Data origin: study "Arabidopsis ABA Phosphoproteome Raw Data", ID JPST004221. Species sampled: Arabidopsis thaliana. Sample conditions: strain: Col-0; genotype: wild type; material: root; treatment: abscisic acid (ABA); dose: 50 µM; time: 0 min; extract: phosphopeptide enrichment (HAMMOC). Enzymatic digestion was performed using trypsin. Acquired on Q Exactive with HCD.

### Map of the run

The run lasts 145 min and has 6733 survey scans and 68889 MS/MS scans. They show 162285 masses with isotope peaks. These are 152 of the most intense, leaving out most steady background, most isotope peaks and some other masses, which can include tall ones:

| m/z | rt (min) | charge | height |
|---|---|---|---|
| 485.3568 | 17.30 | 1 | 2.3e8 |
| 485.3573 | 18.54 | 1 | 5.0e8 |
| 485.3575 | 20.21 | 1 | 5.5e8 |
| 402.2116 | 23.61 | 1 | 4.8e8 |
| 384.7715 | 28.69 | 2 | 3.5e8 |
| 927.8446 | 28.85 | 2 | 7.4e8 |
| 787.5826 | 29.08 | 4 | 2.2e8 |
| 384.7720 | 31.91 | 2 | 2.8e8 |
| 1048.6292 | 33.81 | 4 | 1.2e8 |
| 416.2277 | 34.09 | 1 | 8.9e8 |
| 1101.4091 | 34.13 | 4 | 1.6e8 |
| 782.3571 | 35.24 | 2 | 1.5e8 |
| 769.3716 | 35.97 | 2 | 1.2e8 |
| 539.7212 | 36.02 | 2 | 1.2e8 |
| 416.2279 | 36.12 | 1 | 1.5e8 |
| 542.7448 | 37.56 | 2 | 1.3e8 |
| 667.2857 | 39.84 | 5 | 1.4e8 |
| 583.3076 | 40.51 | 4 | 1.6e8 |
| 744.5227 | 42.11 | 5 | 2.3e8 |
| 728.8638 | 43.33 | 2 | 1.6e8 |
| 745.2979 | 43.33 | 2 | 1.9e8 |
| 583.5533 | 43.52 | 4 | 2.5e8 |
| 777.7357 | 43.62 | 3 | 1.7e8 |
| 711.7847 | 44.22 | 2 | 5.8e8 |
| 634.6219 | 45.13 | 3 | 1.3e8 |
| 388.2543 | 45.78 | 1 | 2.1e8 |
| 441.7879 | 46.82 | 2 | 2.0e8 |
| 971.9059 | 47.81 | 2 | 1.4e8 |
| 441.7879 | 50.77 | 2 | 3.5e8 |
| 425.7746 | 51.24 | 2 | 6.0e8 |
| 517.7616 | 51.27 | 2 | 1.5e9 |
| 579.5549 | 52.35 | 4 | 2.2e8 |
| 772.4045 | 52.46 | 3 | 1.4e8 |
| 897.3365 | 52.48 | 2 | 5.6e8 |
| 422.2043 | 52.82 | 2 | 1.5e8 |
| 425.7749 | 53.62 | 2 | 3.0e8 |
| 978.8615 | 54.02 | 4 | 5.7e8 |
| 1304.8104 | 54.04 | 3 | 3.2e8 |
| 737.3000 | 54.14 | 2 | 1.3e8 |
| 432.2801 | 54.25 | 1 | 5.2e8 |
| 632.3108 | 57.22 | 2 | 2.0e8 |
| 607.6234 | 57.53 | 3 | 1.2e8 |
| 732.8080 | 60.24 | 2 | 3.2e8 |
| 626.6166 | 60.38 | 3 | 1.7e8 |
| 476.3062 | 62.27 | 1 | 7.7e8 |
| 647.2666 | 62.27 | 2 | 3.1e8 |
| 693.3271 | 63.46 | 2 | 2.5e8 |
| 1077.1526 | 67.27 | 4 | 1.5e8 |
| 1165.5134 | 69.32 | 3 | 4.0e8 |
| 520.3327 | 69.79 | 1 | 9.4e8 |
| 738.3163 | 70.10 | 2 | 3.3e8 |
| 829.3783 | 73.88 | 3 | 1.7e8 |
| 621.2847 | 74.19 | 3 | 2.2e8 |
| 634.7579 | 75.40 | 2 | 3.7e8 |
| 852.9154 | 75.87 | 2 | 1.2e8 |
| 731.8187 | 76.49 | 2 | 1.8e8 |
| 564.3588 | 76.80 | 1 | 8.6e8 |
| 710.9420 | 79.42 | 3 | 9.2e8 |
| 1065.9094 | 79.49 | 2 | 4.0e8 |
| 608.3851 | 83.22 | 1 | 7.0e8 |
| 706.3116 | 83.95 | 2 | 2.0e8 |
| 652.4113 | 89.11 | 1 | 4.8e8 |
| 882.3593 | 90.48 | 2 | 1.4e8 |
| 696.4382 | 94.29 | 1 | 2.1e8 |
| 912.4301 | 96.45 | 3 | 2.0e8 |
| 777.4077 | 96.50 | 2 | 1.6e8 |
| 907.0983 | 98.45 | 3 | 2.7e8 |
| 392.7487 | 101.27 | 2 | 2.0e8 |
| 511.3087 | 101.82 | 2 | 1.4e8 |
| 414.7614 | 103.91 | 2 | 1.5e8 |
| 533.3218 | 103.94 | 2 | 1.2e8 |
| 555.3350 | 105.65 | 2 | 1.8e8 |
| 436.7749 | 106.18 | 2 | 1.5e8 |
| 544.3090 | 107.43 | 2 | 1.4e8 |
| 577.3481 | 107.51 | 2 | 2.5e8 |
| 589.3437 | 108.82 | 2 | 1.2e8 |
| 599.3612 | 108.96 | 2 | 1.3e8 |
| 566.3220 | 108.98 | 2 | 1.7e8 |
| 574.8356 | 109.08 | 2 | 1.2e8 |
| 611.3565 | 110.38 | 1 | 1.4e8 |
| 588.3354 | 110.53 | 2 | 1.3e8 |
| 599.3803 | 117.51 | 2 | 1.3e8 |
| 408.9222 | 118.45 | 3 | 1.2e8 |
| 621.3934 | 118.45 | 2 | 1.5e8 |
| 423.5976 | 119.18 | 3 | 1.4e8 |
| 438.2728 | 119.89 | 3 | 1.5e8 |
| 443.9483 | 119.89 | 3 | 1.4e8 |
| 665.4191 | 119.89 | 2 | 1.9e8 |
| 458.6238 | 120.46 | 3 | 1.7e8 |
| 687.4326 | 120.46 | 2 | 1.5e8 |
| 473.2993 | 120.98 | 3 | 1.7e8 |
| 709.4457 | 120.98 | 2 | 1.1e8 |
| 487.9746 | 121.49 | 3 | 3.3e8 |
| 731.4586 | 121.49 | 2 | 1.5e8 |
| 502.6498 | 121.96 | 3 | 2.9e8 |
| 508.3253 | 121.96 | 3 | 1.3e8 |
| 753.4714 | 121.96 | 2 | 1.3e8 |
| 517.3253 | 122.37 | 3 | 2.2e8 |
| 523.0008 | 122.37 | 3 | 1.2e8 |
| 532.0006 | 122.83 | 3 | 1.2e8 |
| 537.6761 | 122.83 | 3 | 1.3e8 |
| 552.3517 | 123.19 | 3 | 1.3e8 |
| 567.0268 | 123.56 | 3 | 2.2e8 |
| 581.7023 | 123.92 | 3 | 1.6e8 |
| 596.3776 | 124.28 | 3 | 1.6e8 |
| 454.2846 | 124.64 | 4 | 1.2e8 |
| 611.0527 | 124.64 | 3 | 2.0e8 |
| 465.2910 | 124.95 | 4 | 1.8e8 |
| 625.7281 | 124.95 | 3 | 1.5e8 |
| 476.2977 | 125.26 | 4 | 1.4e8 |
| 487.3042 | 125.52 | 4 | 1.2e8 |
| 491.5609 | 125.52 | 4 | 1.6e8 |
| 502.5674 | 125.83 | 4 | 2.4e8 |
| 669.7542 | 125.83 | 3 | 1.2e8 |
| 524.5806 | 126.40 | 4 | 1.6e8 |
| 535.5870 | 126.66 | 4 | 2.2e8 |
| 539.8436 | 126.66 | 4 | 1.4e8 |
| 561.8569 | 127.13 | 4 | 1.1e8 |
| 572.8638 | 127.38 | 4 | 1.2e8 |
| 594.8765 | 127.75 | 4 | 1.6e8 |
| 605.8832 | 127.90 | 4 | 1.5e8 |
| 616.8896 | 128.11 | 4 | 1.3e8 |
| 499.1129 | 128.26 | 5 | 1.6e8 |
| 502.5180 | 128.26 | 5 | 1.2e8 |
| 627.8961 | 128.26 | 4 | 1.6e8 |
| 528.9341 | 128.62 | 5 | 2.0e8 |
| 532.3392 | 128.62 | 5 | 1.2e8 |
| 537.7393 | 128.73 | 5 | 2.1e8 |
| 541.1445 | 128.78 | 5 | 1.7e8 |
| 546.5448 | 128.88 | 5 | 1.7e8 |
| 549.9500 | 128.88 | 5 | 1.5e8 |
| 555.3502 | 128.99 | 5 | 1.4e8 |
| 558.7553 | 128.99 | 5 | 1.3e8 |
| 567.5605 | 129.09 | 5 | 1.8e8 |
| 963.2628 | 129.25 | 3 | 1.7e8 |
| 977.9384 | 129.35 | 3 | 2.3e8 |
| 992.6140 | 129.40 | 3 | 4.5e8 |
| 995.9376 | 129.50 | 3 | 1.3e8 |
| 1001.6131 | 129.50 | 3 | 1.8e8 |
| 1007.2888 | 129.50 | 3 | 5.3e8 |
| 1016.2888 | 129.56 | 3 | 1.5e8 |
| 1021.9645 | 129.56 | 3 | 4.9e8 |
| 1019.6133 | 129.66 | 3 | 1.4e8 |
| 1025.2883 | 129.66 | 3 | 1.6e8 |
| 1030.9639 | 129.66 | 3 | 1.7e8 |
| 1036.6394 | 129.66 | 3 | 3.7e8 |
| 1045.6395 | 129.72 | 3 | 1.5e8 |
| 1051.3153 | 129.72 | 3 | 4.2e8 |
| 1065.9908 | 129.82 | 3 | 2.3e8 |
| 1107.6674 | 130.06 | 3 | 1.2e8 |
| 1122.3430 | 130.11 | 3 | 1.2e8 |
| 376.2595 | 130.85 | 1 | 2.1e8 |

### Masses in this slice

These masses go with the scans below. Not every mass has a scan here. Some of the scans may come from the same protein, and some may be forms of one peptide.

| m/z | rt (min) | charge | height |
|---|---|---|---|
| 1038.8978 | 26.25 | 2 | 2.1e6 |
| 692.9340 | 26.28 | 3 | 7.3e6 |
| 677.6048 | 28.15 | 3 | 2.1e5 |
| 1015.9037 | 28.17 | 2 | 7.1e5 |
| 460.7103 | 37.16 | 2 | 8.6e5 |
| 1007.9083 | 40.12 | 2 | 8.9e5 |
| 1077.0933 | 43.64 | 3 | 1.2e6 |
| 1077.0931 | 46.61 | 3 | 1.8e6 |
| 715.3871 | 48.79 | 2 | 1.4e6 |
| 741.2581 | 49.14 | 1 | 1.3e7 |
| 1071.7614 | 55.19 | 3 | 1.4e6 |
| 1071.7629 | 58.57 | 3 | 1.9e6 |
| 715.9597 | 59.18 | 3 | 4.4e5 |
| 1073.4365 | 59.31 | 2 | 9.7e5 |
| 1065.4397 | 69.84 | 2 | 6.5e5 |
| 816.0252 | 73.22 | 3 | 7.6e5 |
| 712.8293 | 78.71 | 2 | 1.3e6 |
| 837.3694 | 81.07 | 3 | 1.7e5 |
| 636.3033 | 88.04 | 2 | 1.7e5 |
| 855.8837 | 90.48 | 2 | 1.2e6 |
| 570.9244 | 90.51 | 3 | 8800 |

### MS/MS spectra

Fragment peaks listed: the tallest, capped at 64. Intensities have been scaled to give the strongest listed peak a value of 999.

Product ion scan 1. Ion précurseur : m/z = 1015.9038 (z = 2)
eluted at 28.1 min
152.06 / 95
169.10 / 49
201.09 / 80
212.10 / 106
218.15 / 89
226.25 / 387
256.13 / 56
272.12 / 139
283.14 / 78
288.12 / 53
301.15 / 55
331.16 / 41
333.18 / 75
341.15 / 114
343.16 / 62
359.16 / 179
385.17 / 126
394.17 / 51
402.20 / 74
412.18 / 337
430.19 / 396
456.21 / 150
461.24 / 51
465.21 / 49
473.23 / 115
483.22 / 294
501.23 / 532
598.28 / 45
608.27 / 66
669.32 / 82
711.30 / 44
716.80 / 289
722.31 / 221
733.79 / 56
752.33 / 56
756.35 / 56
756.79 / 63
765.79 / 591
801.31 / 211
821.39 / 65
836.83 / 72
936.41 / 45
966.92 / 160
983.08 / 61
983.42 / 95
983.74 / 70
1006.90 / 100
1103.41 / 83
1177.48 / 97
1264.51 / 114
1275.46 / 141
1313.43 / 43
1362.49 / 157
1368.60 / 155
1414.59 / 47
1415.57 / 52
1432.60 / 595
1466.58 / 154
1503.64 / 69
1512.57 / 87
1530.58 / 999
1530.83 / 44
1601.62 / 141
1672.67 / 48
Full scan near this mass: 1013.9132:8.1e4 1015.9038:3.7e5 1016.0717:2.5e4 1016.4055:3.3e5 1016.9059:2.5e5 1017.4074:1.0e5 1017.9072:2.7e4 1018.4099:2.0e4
Rank 1: ASAEAAPASGDS(ph)DVNM(ox)QDAK
ID confidence: 99%
Other contenders: none in contention
Matched peaks: 1530.58 -> y14, 1432.60 -> y14-H3PO4, 765.79 -> y14^2, 501.23 -> b6, 430.19 -> b5, 412.18 -> b5-H2O, 483.22 -> b6-H2O, 716.80 -> y14-H3PO4^2, 722.31 -> y6, 801.31 -> y15^2, 359.16 -> b4, 966.92 -> parent-H3PO4^2, 1362.49 -> y12, 1466.58 -> y14-CH4SO, 1275.46 -> y11, 1601.62 -> y15, 272.12 -> int. AEA, 473.23 -> a6, 341.15 -> b4-H2O, 1264.51 -> y12-H3PO4, 212.10 -> b3-H2O, 1006.90 -> parent-H2O^2, 1177.48 -> y11-H3PO4, 218.15 -> y2, 1512.57 -> y14-H2O, 1103.41 -> y9, 669.32 -> b8, 201.09 -> int. AE, 333.18 -> y3, 402.20 -> a5, 836.83 -> y16^2, 1503.64 -> y15-H3PO4, 608.27 -> y5, 821.39 -> y7, 756.79 -> y14-H2O^2, 343.16 -> int. AEAA, 733.79 -> y14-CH4SO^2, 752.33 -> y15-H3PO4^2, 756.35 -> b9, 256.13 -> int. PAS, 288.12 -> int. SAE, 461.24 -> y4, 169.10 -> int. AP, 936.41 -> y8, 598.28 -> b7, 331.16 -> a4

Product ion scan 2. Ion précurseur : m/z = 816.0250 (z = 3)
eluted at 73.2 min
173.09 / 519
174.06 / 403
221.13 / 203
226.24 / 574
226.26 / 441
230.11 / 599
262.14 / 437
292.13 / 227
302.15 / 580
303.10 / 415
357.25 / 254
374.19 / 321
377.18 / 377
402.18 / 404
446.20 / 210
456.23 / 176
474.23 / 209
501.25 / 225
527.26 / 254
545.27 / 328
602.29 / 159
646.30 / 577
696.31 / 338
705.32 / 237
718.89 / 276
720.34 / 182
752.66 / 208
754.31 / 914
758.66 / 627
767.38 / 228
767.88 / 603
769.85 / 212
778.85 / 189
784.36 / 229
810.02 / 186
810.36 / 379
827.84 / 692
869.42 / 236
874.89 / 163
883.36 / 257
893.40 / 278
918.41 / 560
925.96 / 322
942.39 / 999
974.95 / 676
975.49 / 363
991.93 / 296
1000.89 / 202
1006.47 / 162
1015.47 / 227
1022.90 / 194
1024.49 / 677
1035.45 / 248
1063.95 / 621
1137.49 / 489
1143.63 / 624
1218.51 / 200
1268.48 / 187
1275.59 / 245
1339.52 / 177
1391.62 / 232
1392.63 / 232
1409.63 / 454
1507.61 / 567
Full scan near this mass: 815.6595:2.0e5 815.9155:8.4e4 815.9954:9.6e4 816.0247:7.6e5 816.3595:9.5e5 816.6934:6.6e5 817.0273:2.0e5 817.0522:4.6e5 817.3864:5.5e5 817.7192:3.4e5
Rank 1: ATFGSVTQFPAASTS(ph)EGNHVDDK
ID confidence: 65%
Other contenders: ATFGSVTQFPAAST(ph)SEGNHVDDK, probability 15%; ATFGSVTQFPAAS(ph)TSEGNHVDDK, probability 15%
The peaks do not settle the modification site.
Matched peaks (best match): 942.39 -> y17^2, 754.31 -> y14^2, 827.84 -> y15^2, 758.66 -> y21^3, 1063.95 -> y20^2, 230.11 -> int. TQ, 302.15 -> b3-H2O, 1507.61 -> y14, 173.09 -> b2, 1137.49 -> y21^2, 1409.63 -> y14-H3PO4, 262.14 -> y2, 810.36 -> parent-H2O^3 iso1, 377.18 -> b4, 545.27 -> b6-H2O, 991.93 -> y18^2, 893.40 -> y17-H3PO4^2, 883.36 -> y16-NH3^2, 1035.45 -> b20^2, 705.32 -> y14-H3PO4^2, 784.36 -> y7, 292.13 -> int. FGS, 446.20 -> b5-H2O, 474.23 -> int. TQFP, 778.85 -> y15-H3PO4^2, 1268.48 -> y11, 810.02 -> parent-H2O^3, 1339.52 -> y12

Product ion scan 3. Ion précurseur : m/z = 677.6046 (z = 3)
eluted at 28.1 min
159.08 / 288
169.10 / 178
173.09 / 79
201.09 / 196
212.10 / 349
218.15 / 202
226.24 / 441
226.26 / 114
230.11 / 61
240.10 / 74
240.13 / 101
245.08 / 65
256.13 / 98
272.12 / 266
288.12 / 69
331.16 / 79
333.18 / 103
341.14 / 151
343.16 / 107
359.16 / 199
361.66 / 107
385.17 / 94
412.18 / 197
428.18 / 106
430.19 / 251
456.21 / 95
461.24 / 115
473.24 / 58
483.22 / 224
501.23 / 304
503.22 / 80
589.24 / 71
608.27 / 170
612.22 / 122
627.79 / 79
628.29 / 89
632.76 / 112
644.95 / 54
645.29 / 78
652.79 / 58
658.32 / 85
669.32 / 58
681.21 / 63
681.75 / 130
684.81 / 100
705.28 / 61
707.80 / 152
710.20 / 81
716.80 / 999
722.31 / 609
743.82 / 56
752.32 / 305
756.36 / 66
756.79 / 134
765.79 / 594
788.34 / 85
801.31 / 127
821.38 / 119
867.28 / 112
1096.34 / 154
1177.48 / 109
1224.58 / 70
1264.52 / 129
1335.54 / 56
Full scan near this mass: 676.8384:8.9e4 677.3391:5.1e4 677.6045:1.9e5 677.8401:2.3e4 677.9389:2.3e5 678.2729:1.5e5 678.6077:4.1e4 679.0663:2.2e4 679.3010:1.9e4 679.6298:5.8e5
The same neutral mass as scan 1, in a different charge state and at about the same time. The peaks in common include that scan's y2, y3, y4, y5, y6, y7, y14^2 and y15^2.
Rank 1: ASAEAAPASGDS(ph)DVNM(ox)QDAK
ID confidence: 98%
Other contenders: none in contention
Matched peaks: 716.80 -> y14-H3PO4^2, 722.31 -> y6, 765.79 -> y14^2, 212.10 -> b3-H2O, 752.32 -> y15-H3PO4^2, 501.23 -> b6, 159.08 -> b2, 272.12 -> int. AEA, 430.19 -> b5, 483.22 -> b6-H2O, 218.15 -> y2, 359.16 -> b4, 412.18 -> b5-H2O, 201.09 -> int. AE, 169.10 -> int. AP, 608.27 -> y5, 341.14 -> b4-H2O, 756.79 -> y14-H2O^2, 681.75 -> y12^2, 1264.52 -> y12-H3PO4, 801.31 -> y15^2, 821.38 -> y7, 461.24 -> y4, 632.76 -> y12-H3PO4^2, 1177.48 -> y11-H3PO4, 343.16 -> int. AEAA, 361.66 -> y6^2, 428.18 -> int. PASGD, 333.18 -> y3, 240.13 -> int. AAP, 256.13 -> int. PAS, 658.32 -> y6-CH4SO, 503.22 -> y9-H3PO4^2, 331.16 -> a4, 173.09 -> int. AE-CO, 589.24 -> y11-H3PO4^2, 288.12 -> int. SAE, 756.36 -> b9, 230.11 -> b3, 705.28 -> y6-NH3, 669.32 -> b8, 473.24 -> a6, 1335.54 -> y13-H3PO4, 644.95 -> parent-H3PO4^3

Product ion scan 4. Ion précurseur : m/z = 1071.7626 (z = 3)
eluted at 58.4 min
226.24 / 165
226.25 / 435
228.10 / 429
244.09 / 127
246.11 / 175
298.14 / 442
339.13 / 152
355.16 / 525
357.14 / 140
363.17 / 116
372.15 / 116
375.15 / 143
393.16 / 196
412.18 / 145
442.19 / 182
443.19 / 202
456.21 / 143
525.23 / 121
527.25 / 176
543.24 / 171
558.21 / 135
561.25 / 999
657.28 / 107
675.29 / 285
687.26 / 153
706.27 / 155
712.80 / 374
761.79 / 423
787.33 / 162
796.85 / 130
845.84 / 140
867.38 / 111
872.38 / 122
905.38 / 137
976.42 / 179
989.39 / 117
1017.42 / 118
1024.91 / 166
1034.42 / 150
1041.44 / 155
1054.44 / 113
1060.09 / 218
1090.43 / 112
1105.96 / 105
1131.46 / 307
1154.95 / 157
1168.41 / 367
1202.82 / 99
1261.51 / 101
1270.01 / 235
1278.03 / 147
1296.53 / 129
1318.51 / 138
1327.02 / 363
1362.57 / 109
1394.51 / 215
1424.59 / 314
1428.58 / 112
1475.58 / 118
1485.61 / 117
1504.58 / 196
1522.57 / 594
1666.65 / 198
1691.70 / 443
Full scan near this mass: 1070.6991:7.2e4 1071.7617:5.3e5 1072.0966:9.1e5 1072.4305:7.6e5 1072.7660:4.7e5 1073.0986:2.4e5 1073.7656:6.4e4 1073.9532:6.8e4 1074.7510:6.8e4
Rank 1: GGEQADEGKS(ph)EPEQPASAEAMETENPAEGST
ID confidence: 99%
Other contenders: none in contention
Matched peaks: 561.25 -> y6, 1522.57 -> b14, 355.16 -> int. PEQ, 1691.70 -> y17, 298.14 -> int. PAE, 761.79 -> b14^2, 712.80 -> b14-H3PO4^2, 1168.41 -> b11, 1327.02 -> b25^2, 1424.59 -> b14-H3PO4, 675.29 -> y7, 1270.01 -> b24^2, 1394.51 -> b13, 443.19 -> b5, 393.16 -> y4, 442.19 -> int. TENP, 527.25 -> int. PASAEA, 246.11 -> y3-H2O, 543.24 -> y6-H2O, 1024.91 -> b20^2, 1154.95 -> b22^2, 1041.44 -> b21-H3PO4^2, 687.26 -> b7, 1034.42 -> y10, 1278.03 -> b25-H3PO4^2, 412.18 -> int. ENPA, 375.15 -> y4-H2O, 456.21 -> int. PASAE, 845.84 -> b16^2, 1318.51 -> b25-NH3^2, 905.38 -> y9, 558.21 -> b6, 796.85 -> b16-H3PO4^2, 1296.53 -> b13-H3PO4, 244.09 -> b3, 872.38 -> b9, 1475.58 -> b28^2, 989.39 -> b19^2, 372.15 -> b4, 1090.43 -> b21^2, 657.28 -> y7-H2O, 1105.96 -> b22-H3PO4^2

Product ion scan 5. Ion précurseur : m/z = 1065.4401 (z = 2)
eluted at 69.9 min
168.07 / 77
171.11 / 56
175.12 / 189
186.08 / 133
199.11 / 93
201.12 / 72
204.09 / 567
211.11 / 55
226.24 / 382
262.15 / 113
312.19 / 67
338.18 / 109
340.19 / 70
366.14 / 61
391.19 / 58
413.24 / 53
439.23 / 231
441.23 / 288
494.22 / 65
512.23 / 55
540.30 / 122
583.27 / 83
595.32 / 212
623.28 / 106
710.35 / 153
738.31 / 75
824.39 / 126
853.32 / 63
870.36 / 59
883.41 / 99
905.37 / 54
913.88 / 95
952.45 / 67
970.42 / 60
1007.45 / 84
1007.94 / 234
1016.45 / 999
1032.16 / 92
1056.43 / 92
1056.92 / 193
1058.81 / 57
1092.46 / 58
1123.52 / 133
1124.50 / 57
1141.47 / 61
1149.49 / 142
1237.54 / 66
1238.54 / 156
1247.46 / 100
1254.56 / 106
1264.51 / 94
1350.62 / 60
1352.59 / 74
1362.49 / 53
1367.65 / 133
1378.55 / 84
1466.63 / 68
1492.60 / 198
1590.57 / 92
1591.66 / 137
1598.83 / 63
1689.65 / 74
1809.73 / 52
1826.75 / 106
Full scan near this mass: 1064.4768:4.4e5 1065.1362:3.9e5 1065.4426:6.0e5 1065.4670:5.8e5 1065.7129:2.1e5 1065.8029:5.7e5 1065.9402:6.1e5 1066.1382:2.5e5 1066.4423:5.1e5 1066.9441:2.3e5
Rank 1: TPLEVNNDGGLS(ph)DDTMESR
ID confidence: 99%
Other contenders: none in contention
Matched peaks: 1016.45 -> parent-H3PO4^2, 441.23 -> b4, 1492.60 -> y14-H3PO4, 1056.92 -> parent-NH3^2, 175.12 -> y1, 1149.49 -> y11-H3PO4, 1591.66 -> y15-H3PO4, 540.30 -> b5, 262.15 -> y2, 623.28 -> y5, 1247.46 -> y11, 883.41 -> b8, 1264.51 -> y12-H3PO4, 199.11 -> b2, 1056.43 -> parent-H2O^2, 1590.57 -> y14, 1378.55 -> y13-H3PO4, 738.31 -> y6, 1689.65 -> y15, 340.19 -> int. PLE, 312.19 -> b3, 1092.46 -> y10-H3PO4, 391.19 -> y3, 171.11 -> a2, 1362.49 -> y12, 413.24 -> a4

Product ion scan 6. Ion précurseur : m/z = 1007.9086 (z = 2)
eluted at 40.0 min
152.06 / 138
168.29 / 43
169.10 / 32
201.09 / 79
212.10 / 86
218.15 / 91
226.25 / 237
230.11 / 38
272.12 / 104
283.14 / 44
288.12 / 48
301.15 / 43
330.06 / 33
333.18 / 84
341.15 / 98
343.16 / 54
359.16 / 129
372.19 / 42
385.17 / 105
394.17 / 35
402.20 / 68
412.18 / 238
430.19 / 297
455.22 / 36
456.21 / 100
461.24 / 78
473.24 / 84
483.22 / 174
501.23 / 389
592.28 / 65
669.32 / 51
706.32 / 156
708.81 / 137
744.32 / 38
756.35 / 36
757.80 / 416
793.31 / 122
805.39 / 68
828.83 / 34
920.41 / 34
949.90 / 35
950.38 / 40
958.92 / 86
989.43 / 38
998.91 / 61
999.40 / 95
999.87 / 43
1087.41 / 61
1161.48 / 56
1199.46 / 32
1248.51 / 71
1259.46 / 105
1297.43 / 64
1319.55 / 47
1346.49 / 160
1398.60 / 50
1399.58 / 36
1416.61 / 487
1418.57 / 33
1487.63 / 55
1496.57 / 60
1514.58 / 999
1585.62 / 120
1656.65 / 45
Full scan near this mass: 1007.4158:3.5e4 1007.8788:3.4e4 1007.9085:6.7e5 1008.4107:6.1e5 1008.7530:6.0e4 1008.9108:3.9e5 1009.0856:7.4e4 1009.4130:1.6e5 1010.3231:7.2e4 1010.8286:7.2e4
Relative to scan 3, this peptide measures about 15.99 Da lighter. Shared peaks include scan 3's b4, b5, b6, b8, b9, y2, y3 and y4. Moved by the same mass, divided by the ion's charge: scan 3's y5 to 592.28, y6 to 706.32, y7 to 805.39, y14^2 to 757.80, y15^2 to 793.31.
Rank 1: ASAEAAPASGDS(ph)DVNMQDAK
ID confidence: 99%
Other contenders: none in contention
Matched peaks: 1514.58 -> y14, 1416.61 -> y14-H3PO4, 757.80 -> y14^2, 501.23 -> b6, 430.19 -> b5, 412.18 -> b5-H2O, 483.22 -> b6-H2O, 1346.49 -> y12, 706.32 -> y6, 708.81 -> y14-H3PO4^2, 359.16 -> b4, 793.31 -> y15^2, 1585.62 -> y15, 1259.46 -> y11, 272.12 -> int. AEA, 341.15 -> b4-H2O, 999.40 -> parent-NH3^2, 218.15 -> y2, 958.92 -> parent-H3PO4^2, 212.10 -> b3-H2O, 333.18 -> y3, 473.24 -> a6, 201.09 -> int. AE, 461.24 -> y4, 1248.51 -> y12-H3PO4, 402.20 -> a5, 805.39 -> y7, 592.28 -> y5, 1087.41 -> y9, 998.91 -> parent-H2O^2, 1496.57 -> y14-H2O, 1161.48 -> y11-H3PO4, 1487.63 -> y15-H3PO4, 343.16 -> int. AEAA, 669.32 -> b8, 288.12 -> int. SAE, 1319.55 -> y13-H3PO4, 1656.65 -> y16, 989.43 -> y9-H3PO4, 744.32 -> y15-H3PO4^2, 230.11 -> b3, 756.35 -> b9, 920.41 -> y8, 828.83 -> y16^2, 169.10 -> int. AP

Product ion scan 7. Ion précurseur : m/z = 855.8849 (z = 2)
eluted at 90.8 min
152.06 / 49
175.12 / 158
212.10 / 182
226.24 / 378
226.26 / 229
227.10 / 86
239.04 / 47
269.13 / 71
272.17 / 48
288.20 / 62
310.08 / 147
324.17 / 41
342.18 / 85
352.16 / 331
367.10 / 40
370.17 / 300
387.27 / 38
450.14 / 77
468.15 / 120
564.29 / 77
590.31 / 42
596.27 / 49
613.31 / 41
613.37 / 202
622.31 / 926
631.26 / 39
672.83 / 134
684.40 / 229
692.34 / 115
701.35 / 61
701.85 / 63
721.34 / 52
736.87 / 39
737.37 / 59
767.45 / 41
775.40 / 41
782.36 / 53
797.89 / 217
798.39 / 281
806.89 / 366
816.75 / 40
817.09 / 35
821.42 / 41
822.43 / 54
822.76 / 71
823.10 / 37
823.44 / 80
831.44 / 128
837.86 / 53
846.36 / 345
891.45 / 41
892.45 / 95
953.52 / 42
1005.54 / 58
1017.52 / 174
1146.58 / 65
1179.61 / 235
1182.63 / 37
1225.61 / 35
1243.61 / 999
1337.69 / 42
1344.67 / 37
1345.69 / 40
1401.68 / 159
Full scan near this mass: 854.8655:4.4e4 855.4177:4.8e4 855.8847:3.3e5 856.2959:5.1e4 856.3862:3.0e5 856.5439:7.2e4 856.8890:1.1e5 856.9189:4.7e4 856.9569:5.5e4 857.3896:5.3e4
Rank 1: S(ph)AAGTPEWM(ox)APEVLR
ID confidence: 99%
Other contenders: none in contention
Matched peaks: 1243.61 -> y10, 622.31 -> y10^2, 806.89 -> parent-H3PO4^2, 370.17 -> b5-H3PO4, 1179.61 -> y10-CH4SO, 684.40 -> y6, 613.37 -> y5, 212.10 -> b3-H3PO4, 1017.52 -> y8, 1401.68 -> y12, 175.12 -> y1, 310.08 -> b3, 672.83 -> y11^2, 831.44 -> y7, 468.15 -> b5, 692.34 -> y12-H2O^2, 227.10 -> int. PE, 450.14 -> b5-H2O, 269.13 -> b4-H3PO4, 701.85 -> y12^2 iso1, 288.20 -> y2, 701.35 -> y12^2, 737.37 -> y13^2 iso1, 596.27 -> b7-H3PO4, 239.04 -> b2, 1337.69 -> y12-CH4SO, 953.52 -> y8-CH4SO, 590.31 -> y10-CH4SO^2, 613.31 -> y10-H2O^2, 767.45 -> y7-CH4SO, 1345.69 -> y11 iso1, 367.10 -> b4, 736.87 -> y13^2, 631.26 -> int. PEWM(ox)A, 387.27 -> y3, 1344.67 -> y11, 1225.61 -> y10-H2O

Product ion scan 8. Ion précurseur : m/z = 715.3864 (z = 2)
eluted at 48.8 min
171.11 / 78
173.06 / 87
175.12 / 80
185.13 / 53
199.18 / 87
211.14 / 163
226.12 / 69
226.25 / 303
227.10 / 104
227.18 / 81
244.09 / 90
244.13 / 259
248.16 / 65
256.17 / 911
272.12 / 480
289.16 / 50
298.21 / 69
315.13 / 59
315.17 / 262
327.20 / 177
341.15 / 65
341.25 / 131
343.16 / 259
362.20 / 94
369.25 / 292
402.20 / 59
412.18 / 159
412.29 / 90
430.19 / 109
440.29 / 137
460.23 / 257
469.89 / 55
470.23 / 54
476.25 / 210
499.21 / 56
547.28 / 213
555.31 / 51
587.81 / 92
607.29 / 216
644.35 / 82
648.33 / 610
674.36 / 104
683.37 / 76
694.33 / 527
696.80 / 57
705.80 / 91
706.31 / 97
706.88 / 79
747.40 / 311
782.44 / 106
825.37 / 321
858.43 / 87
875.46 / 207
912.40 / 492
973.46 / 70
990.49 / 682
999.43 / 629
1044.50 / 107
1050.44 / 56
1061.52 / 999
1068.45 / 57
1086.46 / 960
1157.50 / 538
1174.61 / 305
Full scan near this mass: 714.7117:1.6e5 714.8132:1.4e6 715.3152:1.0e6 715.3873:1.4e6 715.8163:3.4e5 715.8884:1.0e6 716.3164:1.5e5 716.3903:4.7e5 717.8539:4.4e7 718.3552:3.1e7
Rank 1: none found

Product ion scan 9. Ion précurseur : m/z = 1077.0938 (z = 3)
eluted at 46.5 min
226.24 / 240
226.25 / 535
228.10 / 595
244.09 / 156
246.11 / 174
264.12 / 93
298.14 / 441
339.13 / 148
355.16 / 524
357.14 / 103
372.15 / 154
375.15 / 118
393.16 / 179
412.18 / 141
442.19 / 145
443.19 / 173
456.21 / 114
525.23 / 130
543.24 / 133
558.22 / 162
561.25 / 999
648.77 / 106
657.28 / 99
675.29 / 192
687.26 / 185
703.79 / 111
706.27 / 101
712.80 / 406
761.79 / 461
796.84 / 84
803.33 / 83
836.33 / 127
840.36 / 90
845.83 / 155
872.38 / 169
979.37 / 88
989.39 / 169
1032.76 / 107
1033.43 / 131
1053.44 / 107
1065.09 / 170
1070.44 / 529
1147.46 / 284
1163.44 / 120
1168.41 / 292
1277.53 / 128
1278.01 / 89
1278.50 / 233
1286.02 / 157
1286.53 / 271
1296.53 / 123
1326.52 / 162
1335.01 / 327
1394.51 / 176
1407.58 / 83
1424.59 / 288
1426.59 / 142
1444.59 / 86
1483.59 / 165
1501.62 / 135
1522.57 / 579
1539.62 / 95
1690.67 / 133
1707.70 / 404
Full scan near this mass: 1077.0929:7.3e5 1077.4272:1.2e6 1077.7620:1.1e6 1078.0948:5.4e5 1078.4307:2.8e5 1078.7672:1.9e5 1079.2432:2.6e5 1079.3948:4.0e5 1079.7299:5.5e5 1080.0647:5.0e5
Compared with scan 4, the neutral mass is about 15.99 Da heavier. The peaks in common include scan 4's b13, b14, b14^2, b16^2, b19^2, y4, y6 and y7. Moved by the same mass, divided by the ion's charge: scan 4's b25^2 to 1335.01, b28^2 to 1483.59, y17 to 1707.70.
Rank 1: GGEQADEGKS(ph)EPEQPASAEAM(ox)ETENPAEGST
ID confidence: 99%
Other contenders: none in contention
Matched peaks: 561.25 -> y6, 1522.57 -> b14, 1070.44 -> b11-H3PO4, 355.16 -> int. PEQ, 761.79 -> b14^2, 298.14 -> int. PAE, 712.80 -> b14-H3PO4^2, 1707.70 -> y17, 1335.01 -> b25^2, 1168.41 -> b11, 1424.59 -> b14-H3PO4, 1286.53 -> b25-H3PO4^2 iso1, 675.29 -> y7, 687.26 -> b7, 393.16 -> y4, 1394.51 -> b13, 246.11 -> y3-H2O, 443.19 -> b5, 872.38 -> b9, 989.39 -> b19^2, 1483.59 -> b28^2, 558.22 -> b6, 1286.02 -> b25-H3PO4^2, 244.09 -> b3, 845.83 -> b16^2, 372.15 -> b4, 442.19 -> int. TENP, 412.18 -> int. ENPA, 543.24 -> y6-H2O, 1690.67 -> b16, 1296.53 -> b13-H3PO4, 1163.44 -> y11-H2O, 375.15 -> y4-H2O, 456.21 -> int. PASAE, 648.77 -> b13-H3PO4^2, 657.28 -> y7-H2O, 1539.62 -> y15, 264.12 -> y3, 840.36 -> b17-H3PO4^2, 796.84 -> b16-H3PO4^2

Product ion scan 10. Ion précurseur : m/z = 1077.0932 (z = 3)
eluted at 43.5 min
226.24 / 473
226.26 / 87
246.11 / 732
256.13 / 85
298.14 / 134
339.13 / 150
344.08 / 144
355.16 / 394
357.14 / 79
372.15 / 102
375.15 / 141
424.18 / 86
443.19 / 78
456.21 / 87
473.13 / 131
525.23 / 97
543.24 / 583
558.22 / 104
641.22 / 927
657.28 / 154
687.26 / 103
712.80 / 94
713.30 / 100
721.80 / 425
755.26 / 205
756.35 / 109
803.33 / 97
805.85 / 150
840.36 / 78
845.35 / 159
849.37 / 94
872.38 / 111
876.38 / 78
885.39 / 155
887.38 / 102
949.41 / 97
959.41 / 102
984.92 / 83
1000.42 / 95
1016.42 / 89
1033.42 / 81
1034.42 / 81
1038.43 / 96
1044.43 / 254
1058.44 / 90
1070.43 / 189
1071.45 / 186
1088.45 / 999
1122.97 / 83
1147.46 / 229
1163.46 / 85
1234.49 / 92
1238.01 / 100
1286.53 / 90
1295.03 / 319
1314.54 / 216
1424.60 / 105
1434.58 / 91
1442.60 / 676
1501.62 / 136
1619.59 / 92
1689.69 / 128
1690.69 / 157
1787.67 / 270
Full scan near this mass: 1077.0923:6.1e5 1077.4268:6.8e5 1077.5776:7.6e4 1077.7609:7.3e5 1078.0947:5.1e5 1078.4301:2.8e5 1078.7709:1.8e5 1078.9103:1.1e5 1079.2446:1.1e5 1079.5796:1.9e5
The same precursor as scan 9, but 3 min earlier. A modification may sit on another residue here, which would move the fragments between the two sites. Recurring here: that scan's b4, b5, b6, b7 and b9.
Rank 1: GGEQADEGKSEPEQPASAEAM(ox)ETENPAEGST(ph)
ID confidence: 85%
Other contenders: GGEQADEGKSEPEQPASAEAM(ox)ETENPAEGS(ph)T, probability 10%
The peaks do not settle the modification site.
Matched peaks (best match): 1088.45 -> b11, 641.22 -> y6, 246.11 -> y3-H3PO4, 1442.60 -> b14, 543.24 -> y6-H3PO4, 721.80 -> b14^2, 355.16 -> int. PEQ, 1295.03 -> b25^2, 1787.67 -> y17, 1044.43 -> parent-H3PO4^3, 1314.54 -> b13, 755.26 -> y7, 1070.43 -> b11-H2O, 1690.69 -> y17-H3PO4 iso1, 657.28 -> y7-H3PO4, 805.85 -> b16^2, 344.08 -> y3, 375.15 -> y4-H3PO4, 298.14 -> int. PAE, 473.13 -> y4, 1689.69 -> y17-H3PO4, 872.38 -> b9, 1424.60 -> b14-H2O, 558.22 -> b6, 687.26 -> b7, 959.41 -> b10, 887.38 -> y9-H3PO4, 372.15 -> b4, 1238.01 -> b24^2, 713.30 -> b14-NH3^2, 949.41 -> b19^2, 849.37 -> b17^2, 712.80 -> b14-H2O^2, 1234.49 -> y12-H3PO4, 1434.58 -> y14-H3PO4, 1058.44 -> b21^2, 1016.42 -> y10-H3PO4, 456.21 -> int. PASAE, 1163.46 -> y11-H3PO4, 256.13 -> int. PAS, 984.92 -> b20^2, 1122.97 -> b22^2, 876.38 -> b18-NH3^2, 443.19 -> b5, 840.36 -> b17-H2O^2

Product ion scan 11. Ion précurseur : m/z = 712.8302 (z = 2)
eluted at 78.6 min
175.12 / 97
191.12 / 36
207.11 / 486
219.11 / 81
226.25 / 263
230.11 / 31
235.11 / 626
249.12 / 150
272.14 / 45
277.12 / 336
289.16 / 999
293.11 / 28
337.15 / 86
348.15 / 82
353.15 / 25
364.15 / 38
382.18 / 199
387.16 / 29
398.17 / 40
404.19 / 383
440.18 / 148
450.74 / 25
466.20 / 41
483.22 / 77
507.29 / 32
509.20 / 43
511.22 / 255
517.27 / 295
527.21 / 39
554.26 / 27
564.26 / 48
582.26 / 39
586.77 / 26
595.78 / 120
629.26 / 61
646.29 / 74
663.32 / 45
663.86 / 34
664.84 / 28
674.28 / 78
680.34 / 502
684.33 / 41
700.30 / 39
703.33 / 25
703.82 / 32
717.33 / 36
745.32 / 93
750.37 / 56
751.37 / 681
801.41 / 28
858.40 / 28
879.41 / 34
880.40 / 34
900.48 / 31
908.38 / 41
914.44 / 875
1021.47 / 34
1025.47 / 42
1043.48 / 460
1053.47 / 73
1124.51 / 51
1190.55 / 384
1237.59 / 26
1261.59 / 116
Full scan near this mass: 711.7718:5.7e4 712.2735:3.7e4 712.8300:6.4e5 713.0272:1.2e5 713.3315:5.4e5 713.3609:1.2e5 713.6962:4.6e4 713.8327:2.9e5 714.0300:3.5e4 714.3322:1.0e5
Rank 1: YAFEYAYLN(deam)NR
ID confidence: 99%
Other contenders: none in contention
Matched peaks: 289.16 -> y2, 914.44 -> y7, 751.37 -> y6, 235.11 -> b2, 680.34 -> y5, 207.11 -> a2, 1043.48 -> y8, 1190.55 -> y9, 404.19 -> y3, 277.12 -> int. FE, 517.27 -> y4, 511.22 -> b4, 382.18 -> b3, 249.12 -> int. FE-CO, 440.18 -> int. FEY, 595.78 -> y9^2, 1261.59 -> y10, 175.12 -> y1, 745.32 -> b6, 348.15 -> int. AFE, 219.11 -> int. AF, 674.28 -> b5, 483.22 -> a4, 646.29 -> a5, 272.14 -> y2-NH3, 663.32 -> y5-NH3, 1025.47 -> y8-H2O, 908.38 -> b7, 398.17 -> int. YAY, 527.21 -> int. EYAY, 364.15 -> int. EYA, 191.12 -> int. AF-CO, 717.33 -> a6, 1021.47 -> b8, 703.82 -> parent-H2O^2, 387.16 -> y3-NH3, 293.11 -> int. EY, 586.77 -> y9-H2O^2

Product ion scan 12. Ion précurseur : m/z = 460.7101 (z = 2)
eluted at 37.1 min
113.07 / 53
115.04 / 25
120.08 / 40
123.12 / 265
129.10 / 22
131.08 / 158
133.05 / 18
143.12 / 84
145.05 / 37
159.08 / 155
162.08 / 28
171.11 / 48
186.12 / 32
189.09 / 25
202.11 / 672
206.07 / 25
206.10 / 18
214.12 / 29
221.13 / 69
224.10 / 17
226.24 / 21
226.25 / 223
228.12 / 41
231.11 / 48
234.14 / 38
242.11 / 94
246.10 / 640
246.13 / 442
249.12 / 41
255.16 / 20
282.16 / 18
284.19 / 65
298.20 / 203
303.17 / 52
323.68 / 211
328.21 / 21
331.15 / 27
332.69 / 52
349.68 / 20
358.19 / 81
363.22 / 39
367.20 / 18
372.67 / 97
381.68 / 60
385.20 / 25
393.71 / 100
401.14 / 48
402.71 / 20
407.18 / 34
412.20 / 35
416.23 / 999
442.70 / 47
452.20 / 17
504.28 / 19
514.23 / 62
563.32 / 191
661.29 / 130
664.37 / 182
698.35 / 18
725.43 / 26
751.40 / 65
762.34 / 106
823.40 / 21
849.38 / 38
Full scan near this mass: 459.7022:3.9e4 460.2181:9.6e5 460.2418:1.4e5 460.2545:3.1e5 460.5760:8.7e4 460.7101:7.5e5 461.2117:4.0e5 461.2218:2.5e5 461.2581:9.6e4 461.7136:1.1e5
Rank 1: ASTFLS(ph)SK
ID confidence: 85%
Other contenders: ASTFLSS(ph)K, probability 15%
The peaks do not settle the modification site.
Matched peaks (best match): 563.32 -> y5-H3PO4, 664.37 -> y6-H3PO4, 131.08 -> a2, 159.08 -> b2, 661.29 -> y5, 762.34 -> y6, 372.67 -> y6-H2O^2, 242.11 -> b3-H2O, 751.40 -> y7-H3PO4, 514.23 -> y4, 381.68 -> y6^2, 303.17 -> y3-H3PO4, 332.69 -> y6-H3PO4^2, 401.14 -> y3, 120.08 -> F immonium, 234.14 -> y2, 849.38 -> y7, 331.15 -> y5^2, 129.10 -> y1-H2O, 282.16 -> y5-H3PO4^2, 452.20 -> parent-NH3^2

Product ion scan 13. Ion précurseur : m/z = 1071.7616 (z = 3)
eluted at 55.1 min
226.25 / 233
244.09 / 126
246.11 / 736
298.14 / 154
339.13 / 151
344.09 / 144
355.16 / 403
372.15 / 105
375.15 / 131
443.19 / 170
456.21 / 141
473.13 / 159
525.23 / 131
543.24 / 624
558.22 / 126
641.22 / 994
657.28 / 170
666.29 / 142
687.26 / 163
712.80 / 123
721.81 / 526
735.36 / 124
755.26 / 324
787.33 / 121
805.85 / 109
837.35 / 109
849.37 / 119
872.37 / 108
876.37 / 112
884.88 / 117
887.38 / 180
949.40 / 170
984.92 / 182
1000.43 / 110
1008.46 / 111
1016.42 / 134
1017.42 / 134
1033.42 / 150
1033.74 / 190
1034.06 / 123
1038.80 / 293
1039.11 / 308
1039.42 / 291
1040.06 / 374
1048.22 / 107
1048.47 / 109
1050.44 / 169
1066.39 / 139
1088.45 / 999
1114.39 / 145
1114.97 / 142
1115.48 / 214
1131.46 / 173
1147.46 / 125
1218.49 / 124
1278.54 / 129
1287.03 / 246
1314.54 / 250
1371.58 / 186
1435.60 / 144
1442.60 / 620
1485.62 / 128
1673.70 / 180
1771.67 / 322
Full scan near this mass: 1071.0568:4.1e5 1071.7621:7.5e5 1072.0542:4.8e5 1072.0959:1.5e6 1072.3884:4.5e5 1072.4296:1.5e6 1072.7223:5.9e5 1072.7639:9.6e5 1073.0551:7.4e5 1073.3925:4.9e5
Same precursor as scan 4, but 3 min earlier. A modification may sit on another residue here, which would move the fragments between the two sites. The peaks in common include scan 4's b3, b4, b5, b6, b7 and b9.
Rank 1: GGEQADEGKSEPEQPASAEAMETENPAEGST(ph)
ID confidence: 95%
Other contenders: none in contention
Matched peaks: 1088.45 -> b11, 641.22 -> y6, 246.11 -> y3-H3PO4, 543.24 -> y6-H3PO4, 1442.60 -> b14, 721.81 -> b14^2, 355.16 -> int. PEQ, 755.26 -> y7, 1771.67 -> y17, 1039.11 -> parent-H3PO4^3, 1314.54 -> b13, 1287.03 -> b25^2, 1115.48 -> b22^2 iso1, 984.92 -> b20^2, 1673.70 -> y17-H3PO4, 887.38 -> y9-H3PO4, 657.28 -> y7-H3PO4, 949.40 -> b19^2, 443.19 -> b5, 1050.44 -> b21^2, 687.26 -> b7, 473.13 -> y4, 298.14 -> int. PAE, 1114.39 -> y10, 1435.60 -> b28^2, 344.09 -> y3, 1114.97 -> b22^2, 456.21 -> int. PASAE, 1017.42 -> y10-H3PO4 iso1, 1016.42 -> y10-H3PO4, 375.15 -> y4-H3PO4, 244.09 -> b3, 558.22 -> b6, 1147.46 -> y11-H3PO4, 1218.49 -> y12-H3PO4, 712.80 -> b14-H2O^2, 849.37 -> b17^2, 884.88 -> b18^2, 876.37 -> b18-NH3^2, 805.85 -> b16^2, 872.37 -> b9, 372.15 -> b4

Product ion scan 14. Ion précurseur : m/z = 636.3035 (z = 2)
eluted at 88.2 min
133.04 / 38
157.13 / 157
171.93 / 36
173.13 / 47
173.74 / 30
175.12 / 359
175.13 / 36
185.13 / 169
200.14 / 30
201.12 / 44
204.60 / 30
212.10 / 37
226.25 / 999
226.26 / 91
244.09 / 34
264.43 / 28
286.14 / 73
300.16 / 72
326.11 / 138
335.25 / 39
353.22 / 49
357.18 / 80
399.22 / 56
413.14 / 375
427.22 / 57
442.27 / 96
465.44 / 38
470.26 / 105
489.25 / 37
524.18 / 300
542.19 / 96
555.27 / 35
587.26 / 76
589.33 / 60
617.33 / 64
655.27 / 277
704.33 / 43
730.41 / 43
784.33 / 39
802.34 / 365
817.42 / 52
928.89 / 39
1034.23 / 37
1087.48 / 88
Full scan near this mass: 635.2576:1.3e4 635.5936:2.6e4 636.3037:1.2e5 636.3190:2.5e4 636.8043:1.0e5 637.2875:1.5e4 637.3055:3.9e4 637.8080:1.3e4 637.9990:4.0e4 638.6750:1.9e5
Rank 1: LADGLFLESC(triox)R
ID confidence: 90%
Other contenders: none in contention
Matched peaks: 413.14 -> y3, 802.34 -> y6, 175.12 -> y1, 524.18 -> y4-H2O, 655.27 -> y5, 185.13 -> b2, 157.13 -> a2, 326.11 -> y2, 470.26 -> b5, 542.19 -> y4, 442.27 -> a5, 1087.48 -> y9, 357.18 -> b4, 286.14 -> int. DGL, 300.16 -> b3, 617.33 -> b6, 589.33 -> a6, 730.41 -> b7, 784.33 -> y6-H2O, 244.09 -> int. ADG

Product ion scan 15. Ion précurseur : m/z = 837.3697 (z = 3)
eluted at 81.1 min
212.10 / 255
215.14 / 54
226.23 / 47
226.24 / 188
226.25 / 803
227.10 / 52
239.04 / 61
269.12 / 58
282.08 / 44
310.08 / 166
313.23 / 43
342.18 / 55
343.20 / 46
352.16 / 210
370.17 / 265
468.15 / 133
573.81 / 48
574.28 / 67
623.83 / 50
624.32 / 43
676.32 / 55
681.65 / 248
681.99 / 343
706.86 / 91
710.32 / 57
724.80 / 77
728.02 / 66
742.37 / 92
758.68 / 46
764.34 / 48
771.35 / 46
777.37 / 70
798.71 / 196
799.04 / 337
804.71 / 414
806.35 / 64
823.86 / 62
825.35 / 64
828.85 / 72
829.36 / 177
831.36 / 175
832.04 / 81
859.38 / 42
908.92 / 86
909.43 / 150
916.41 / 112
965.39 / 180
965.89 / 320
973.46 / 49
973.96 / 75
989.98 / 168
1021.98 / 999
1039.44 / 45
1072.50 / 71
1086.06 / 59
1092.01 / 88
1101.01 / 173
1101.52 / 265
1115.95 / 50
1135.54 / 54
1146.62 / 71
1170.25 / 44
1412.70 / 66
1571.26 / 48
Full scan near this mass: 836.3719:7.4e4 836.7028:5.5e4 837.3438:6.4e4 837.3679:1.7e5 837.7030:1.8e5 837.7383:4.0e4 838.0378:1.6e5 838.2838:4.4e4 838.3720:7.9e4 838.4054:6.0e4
Relative to scan 7, the neutral mass is about 799.33 Da heavier. The peaks in common include that scan's b2, b3 and b5. Shifted by that mass, divided by the ion's charge: scan 7's y5 to 1412.70 (y12 here), y10^2 to 1021.98 (y17^2 here), y11^2 to 1072.50 (y18^2 here), y12^2 to 1101.01 (y19^2 here).
Rank 1: S(ph)AAGTPEWM(ox)APEVLRDEPSNEK
ID confidence: 90%
Other contenders: none in contention
Matched peaks: 1021.98 -> y17^2, 804.71 -> parent-H3PO4^3, 1101.52 -> y19^2 iso1, 370.17 -> b5-H3PO4, 212.10 -> b3-H3PO4, 352.16 -> y6^2, 831.36 -> parent-H2O^3, 1101.01 -> y19^2, 989.98 -> y17-CH4SO^2, 310.08 -> b3, 909.43 -> y15^2 iso1, 468.15 -> b5, 742.37 -> y13^2, 706.86 -> y12^2, 1092.01 -> y19-H2O^2, 908.92 -> y15^2, 973.96 -> y16^2 iso1, 1072.50 -> y18^2, 574.28 -> y5, 1412.70 -> y12, 239.04 -> b2, 269.12 -> b4-H3PO4, 227.10 -> int. PE, 973.46 -> y16^2, 282.08 -> a3

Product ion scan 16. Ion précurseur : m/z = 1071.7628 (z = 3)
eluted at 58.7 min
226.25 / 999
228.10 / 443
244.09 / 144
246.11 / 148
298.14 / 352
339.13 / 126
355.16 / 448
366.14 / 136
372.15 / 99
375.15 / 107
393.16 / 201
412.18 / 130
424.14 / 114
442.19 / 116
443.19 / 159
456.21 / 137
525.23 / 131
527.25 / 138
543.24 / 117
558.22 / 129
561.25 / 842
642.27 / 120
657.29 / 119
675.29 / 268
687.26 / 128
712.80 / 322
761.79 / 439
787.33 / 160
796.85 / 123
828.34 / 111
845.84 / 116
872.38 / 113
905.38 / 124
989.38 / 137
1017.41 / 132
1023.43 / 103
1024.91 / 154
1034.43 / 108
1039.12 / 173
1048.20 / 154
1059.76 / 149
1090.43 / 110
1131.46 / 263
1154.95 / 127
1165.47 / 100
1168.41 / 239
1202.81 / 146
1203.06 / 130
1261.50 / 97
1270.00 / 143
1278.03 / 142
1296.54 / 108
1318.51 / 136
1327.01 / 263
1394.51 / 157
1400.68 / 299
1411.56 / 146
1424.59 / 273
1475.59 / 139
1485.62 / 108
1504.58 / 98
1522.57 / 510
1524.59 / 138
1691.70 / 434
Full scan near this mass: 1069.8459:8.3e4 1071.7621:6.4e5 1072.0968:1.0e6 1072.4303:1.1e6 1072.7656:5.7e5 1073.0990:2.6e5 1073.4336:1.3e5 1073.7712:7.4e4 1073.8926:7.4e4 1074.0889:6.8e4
Same precursor as scan 4 and at about the same time. Recurring here: scan 4's b25^2, b28^2, y4, y6, y7, y9, y10 and y17.
Rank 1: GGEQADEGKS(ph)EPEQPASAEAMETENPAEGST
ID confidence: 99%
Other contenders: none in contention
Matched peaks: 561.25 -> y6, 1522.57 -> b14, 355.16 -> int. PEQ, 761.79 -> b14^2, 1691.70 -> y17, 298.14 -> int. PAE, 712.80 -> b14-H3PO4^2, 1424.59 -> b14-H3PO4, 675.29 -> y7, 1327.01 -> b25^2, 1168.41 -> b11, 393.16 -> y4, 1039.12 -> parent-H3PO4^3, 443.19 -> b5, 1394.51 -> b13, 1024.91 -> b20^2, 246.11 -> y3-H2O, 244.09 -> b3, 1270.00 -> b24^2, 1278.03 -> b25-H3PO4^2, 1475.59 -> b28^2, 527.25 -> int. PASAEA, 456.21 -> int. PASAE, 989.38 -> b19^2, 1318.51 -> b25-NH3^2, 1017.41 -> y10-NH3, 412.18 -> int. ENPA, 558.22 -> b6, 687.26 -> b7, 1154.95 -> b22^2, 905.38 -> y9, 796.85 -> b16-H3PO4^2, 657.29 -> y7-H2O, 543.24 -> y6-H2O, 442.19 -> int. TENP, 845.84 -> b16^2, 872.38 -> b9, 1090.43 -> b21^2, 1034.43 -> y10, 1296.54 -> b13-H3PO4, 375.15 -> y4-H2O, 1165.47 -> y11, 372.15 -> b4, 1504.58 -> b14-H2O

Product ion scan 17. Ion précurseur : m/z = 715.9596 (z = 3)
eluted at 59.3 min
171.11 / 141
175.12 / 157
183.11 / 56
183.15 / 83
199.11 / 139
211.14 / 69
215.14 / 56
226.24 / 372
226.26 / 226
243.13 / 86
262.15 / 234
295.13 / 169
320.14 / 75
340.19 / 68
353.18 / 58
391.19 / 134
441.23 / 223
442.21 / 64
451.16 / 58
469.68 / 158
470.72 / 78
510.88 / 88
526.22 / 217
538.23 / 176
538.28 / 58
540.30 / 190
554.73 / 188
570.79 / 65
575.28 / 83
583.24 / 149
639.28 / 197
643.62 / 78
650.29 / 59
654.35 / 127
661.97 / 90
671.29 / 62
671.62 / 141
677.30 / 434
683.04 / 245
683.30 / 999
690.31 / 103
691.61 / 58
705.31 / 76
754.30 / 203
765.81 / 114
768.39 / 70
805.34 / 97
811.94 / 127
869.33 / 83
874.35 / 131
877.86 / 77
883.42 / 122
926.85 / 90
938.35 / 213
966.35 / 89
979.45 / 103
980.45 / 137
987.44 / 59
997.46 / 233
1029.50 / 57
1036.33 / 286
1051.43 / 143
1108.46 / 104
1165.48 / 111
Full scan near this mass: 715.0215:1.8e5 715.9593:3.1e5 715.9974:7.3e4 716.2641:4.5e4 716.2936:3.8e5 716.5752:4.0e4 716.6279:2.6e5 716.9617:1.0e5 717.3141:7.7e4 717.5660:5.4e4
Compared with scan 5, this peptide measures about 15.99 Da heavier. Recurring here: that scan's b2, b4, b5, b8, y1, y2 and y3. Shifted by that mass: scan 5's y5 to 639.28, y6 to 754.30.
Rank 1: TPLEVNNDGGLS(ph)DDTM(ox)ESR
ID confidence: 98%
Other contenders: none in contention
Matched peaks: 683.30 -> parent-H3PO4^3, 1036.33 -> y8, 262.15 -> y2, 997.46 -> b10, 441.23 -> b4, 526.22 -> y9-H3PO4^2, 938.35 -> y8-H3PO4, 754.30 -> y6, 639.28 -> y5, 540.30 -> b5, 554.73 -> y10-H3PO4^2, 538.23 -> y4, 469.68 -> y8-H3PO4^2, 175.12 -> y1, 583.24 -> y11-H3PO4^2, 1051.43 -> y9-H3PO4, 171.11 -> a2, 199.11 -> b2, 391.19 -> y3, 654.35 -> b6, 883.42 -> b8, 1165.48 -> y11-H3PO4, 1108.46 -> y10-H3PO4, 979.45 -> b10-H2O, 690.31 -> y6-CH4SO, 805.34 -> y7-CH4SO, 243.13 -> int. LE, 575.28 -> y5-CH4SO, 183.15 -> int. PL-CO, 869.33 -> y7, 320.14 -> y5^2, 768.39 -> b7, 211.14 -> int. PL, 340.19 -> int. PLE, 215.14 -> int. LE-CO

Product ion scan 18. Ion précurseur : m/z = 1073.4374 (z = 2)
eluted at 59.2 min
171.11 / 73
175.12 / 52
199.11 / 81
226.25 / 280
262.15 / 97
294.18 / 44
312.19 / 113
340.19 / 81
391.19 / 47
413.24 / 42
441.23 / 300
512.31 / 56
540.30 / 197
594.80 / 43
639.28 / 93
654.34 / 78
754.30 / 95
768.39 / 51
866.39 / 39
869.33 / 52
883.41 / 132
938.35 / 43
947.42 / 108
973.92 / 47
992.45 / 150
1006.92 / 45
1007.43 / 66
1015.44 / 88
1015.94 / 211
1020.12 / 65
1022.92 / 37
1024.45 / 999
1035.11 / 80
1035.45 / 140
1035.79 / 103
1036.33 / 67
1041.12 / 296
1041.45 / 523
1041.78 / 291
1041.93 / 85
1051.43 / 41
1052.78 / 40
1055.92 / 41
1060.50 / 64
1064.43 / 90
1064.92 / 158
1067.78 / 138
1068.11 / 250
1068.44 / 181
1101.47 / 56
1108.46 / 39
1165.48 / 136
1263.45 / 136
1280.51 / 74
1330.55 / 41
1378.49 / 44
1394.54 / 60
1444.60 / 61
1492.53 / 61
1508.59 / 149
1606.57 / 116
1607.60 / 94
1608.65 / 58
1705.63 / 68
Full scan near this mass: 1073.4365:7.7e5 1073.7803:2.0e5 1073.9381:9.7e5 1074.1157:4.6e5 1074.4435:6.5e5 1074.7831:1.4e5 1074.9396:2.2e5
Same neutral mass as scan 17, in a different charge state and at about the same time. The peaks in common include scan 17's b8, y1, y2, y3, y5, y6, y7 and y8.
Rank 1: TPLEVNNDGGLS(ph)DDTM(ox)ESR
ID confidence: 99%
Other contenders: none in contention
Matched peaks: 1024.45 -> parent-H3PO4^2, 441.23 -> b4, 540.30 -> b5, 1064.92 -> parent-NH3^2, 1508.59 -> y14-H3PO4, 1263.45 -> y11, 1165.48 -> y11-H3PO4, 883.41 -> b8, 1606.57 -> y14, 312.19 -> b3, 262.15 -> y2, 754.30 -> y6, 639.28 -> y5, 1064.43 -> parent-H2O^2, 340.19 -> int. PLE, 199.11 -> b2, 654.34 -> b6, 1280.51 -> y12-H3PO4, 171.11 -> a2, 1705.63 -> y15, 1036.33 -> y8, 1492.53 -> y13, 1394.54 -> y13-H3PO4, 1608.65 -> b15, 512.31 -> a5, 175.12 -> y1, 869.33 -> y7, 768.39 -> b7, 391.19 -> y3, 973.92 -> y18-H3PO4^2, 1378.49 -> y12, 294.18 -> b3-H2O, 938.35 -> y8-H3PO4, 413.24 -> a4, 1051.43 -> y9-H3PO4, 1108.46 -> y10-H3PO4, 866.39 -> b8-NH3, 1022.92 -> y18^2

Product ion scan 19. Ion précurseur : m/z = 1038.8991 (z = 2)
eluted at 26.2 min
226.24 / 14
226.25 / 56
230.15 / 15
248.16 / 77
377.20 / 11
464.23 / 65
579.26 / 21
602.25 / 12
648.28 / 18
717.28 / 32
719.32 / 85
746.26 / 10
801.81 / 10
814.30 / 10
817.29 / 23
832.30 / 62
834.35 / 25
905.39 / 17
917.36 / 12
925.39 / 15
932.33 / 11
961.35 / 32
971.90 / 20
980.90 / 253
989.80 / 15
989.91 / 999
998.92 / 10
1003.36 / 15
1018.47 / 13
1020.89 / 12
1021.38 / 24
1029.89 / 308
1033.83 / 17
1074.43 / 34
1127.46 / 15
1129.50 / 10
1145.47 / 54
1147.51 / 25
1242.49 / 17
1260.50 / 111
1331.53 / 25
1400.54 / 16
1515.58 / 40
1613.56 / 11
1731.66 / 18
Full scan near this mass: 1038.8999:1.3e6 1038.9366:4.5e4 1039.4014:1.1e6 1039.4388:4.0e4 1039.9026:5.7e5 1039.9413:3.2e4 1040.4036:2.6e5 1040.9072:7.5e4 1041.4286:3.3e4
Rank 1: ENSRDDDELADAS(ph)DSETK
ID confidence: 99%
Other contenders: none in contention
Matched peaks: 989.91 -> parent-H3PO4^2, 1029.89 -> parent-H2O^2, 1260.50 -> b11, 719.32 -> y7-H3PO4, 248.16 -> y2, 464.23 -> y4, 832.30 -> b7, 1145.47 -> b10, 1515.58 -> b14-H3PO4, 1074.43 -> b9, 961.35 -> b8, 717.28 -> b6, 834.35 -> y8-H3PO4, 1147.51 -> y11-H3PO4, 1331.53 -> b12, 817.29 -> y7, 579.26 -> y5, 1731.66 -> b16-H3PO4, 648.28 -> y6-H3PO4, 905.39 -> y9-H3PO4, 1242.49 -> b11-H2O, 1400.54 -> b13-H3PO4, 1127.46 -> b10-H2O, 230.15 -> y2-H2O, 1003.36 -> y9, 925.39 -> y17-H3PO4^2, 1018.47 -> y10-H3PO4, 602.25 -> b5, 917.36 -> y16^2, 1613.56 -> b14, 932.33 -> y8, 377.20 -> y3, 801.81 -> b15-H3PO4^2, 746.26 -> y6, 814.30 -> b7-H2O

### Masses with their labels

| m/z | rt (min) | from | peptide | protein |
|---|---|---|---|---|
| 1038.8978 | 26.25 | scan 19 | ENSRDDDELADAS(ph)DSETK | RNJ |
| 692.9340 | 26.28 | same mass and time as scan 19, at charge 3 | ENSRDDDELADAS(ph)DSETK | RNJ |
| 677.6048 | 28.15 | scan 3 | ASAEAAPASGDS(ph)DVNM(ox)QDAK | HSP70-15 |
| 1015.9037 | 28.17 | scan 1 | ASAEAAPASGDS(ph)DVNM(ox)QDAK | HSP70-15 |
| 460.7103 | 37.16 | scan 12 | ASTFLS(ph)SK (site uncertain) | CTR1 |
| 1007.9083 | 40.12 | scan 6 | ASAEAAPASGDS(ph)DVNMQDAK | HSP70-15 |
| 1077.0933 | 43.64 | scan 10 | GGEQADEGKSEPEQPASAEAM(ox)ETENPAEGST(ph) (site uncertain) | HSP70-15 |
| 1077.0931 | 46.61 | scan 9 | GGEQADEGKS(ph)EPEQPASAEAM(ox)ETENPAEGST | HSP70-15 |
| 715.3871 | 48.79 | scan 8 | unknown | - |
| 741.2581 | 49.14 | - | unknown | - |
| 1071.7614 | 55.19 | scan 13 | GGEQADEGKSEPEQPASAEAMETENPAEGST(ph) | HSP70-15 |
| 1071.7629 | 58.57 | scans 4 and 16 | GGEQADEGKS(ph)EPEQPASAEAMETENPAEGST | HSP70-15 |
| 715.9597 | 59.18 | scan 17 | TPLEVNNDGGLS(ph)DDTM(ox)ESR | Ubiquitin carboxyl-terminal hydrolase-related protein (F4JCR3) |
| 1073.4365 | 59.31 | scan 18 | TPLEVNNDGGLS(ph)DDTM(ox)ESR | Ubiquitin carboxyl-terminal hydrolase-related protein (F4JCR3) |
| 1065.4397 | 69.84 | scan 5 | TPLEVNNDGGLS(ph)DDTMESR | Ubiquitin carboxyl-terminal hydrolase-related protein (F4JCR3) |
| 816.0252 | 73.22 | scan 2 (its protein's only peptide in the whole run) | ATFGSVTQFPAASTS(ph)EGNHVDDK (site uncertain) | PHD finger family protein (Q0WKW1) (rests on one peptide) |
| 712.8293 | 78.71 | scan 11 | YAFEYAYLN(deam)NR | IDH1 (or a close relative) |
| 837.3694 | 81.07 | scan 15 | S(ph)AAGTPEWM(ox)APEVLRDEPSNEK | CTR1 |
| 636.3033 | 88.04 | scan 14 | LADGLFLESC(triox)R | IDH1 (or a close relative) |
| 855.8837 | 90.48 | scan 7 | S(ph)AAGTPEWM(ox)APEVLR | CTR1 |
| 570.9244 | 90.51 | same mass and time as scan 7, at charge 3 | S(ph)AAGTPEWM(ox)APEVLR | CTR1 |

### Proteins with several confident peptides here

- Scans 1, 3, 4, 6, 9, 10, 13 and 16: 2 peptides of Heat shock 70 kDa protein 15 (HSP70-15, F4HQD4). These scans cover residues 525-544 and 801-831 of its 831 residues.
- Scans 7, 12 and 15: 3 peptides of Serine/threonine-protein kinase CTR1 (CTR1, Q05609). These scans cover residues 702-731 of its 821 residues.
- Scans 11 and 14: 2 peptides of Isocitrate dehydrogenase [NAD] regulatory subunit 1, mitochondrial (IDH1, Q8LFC0). These scans cover residues 183-193 and 207-217 of its 367 residues. Each could also come from a close relative.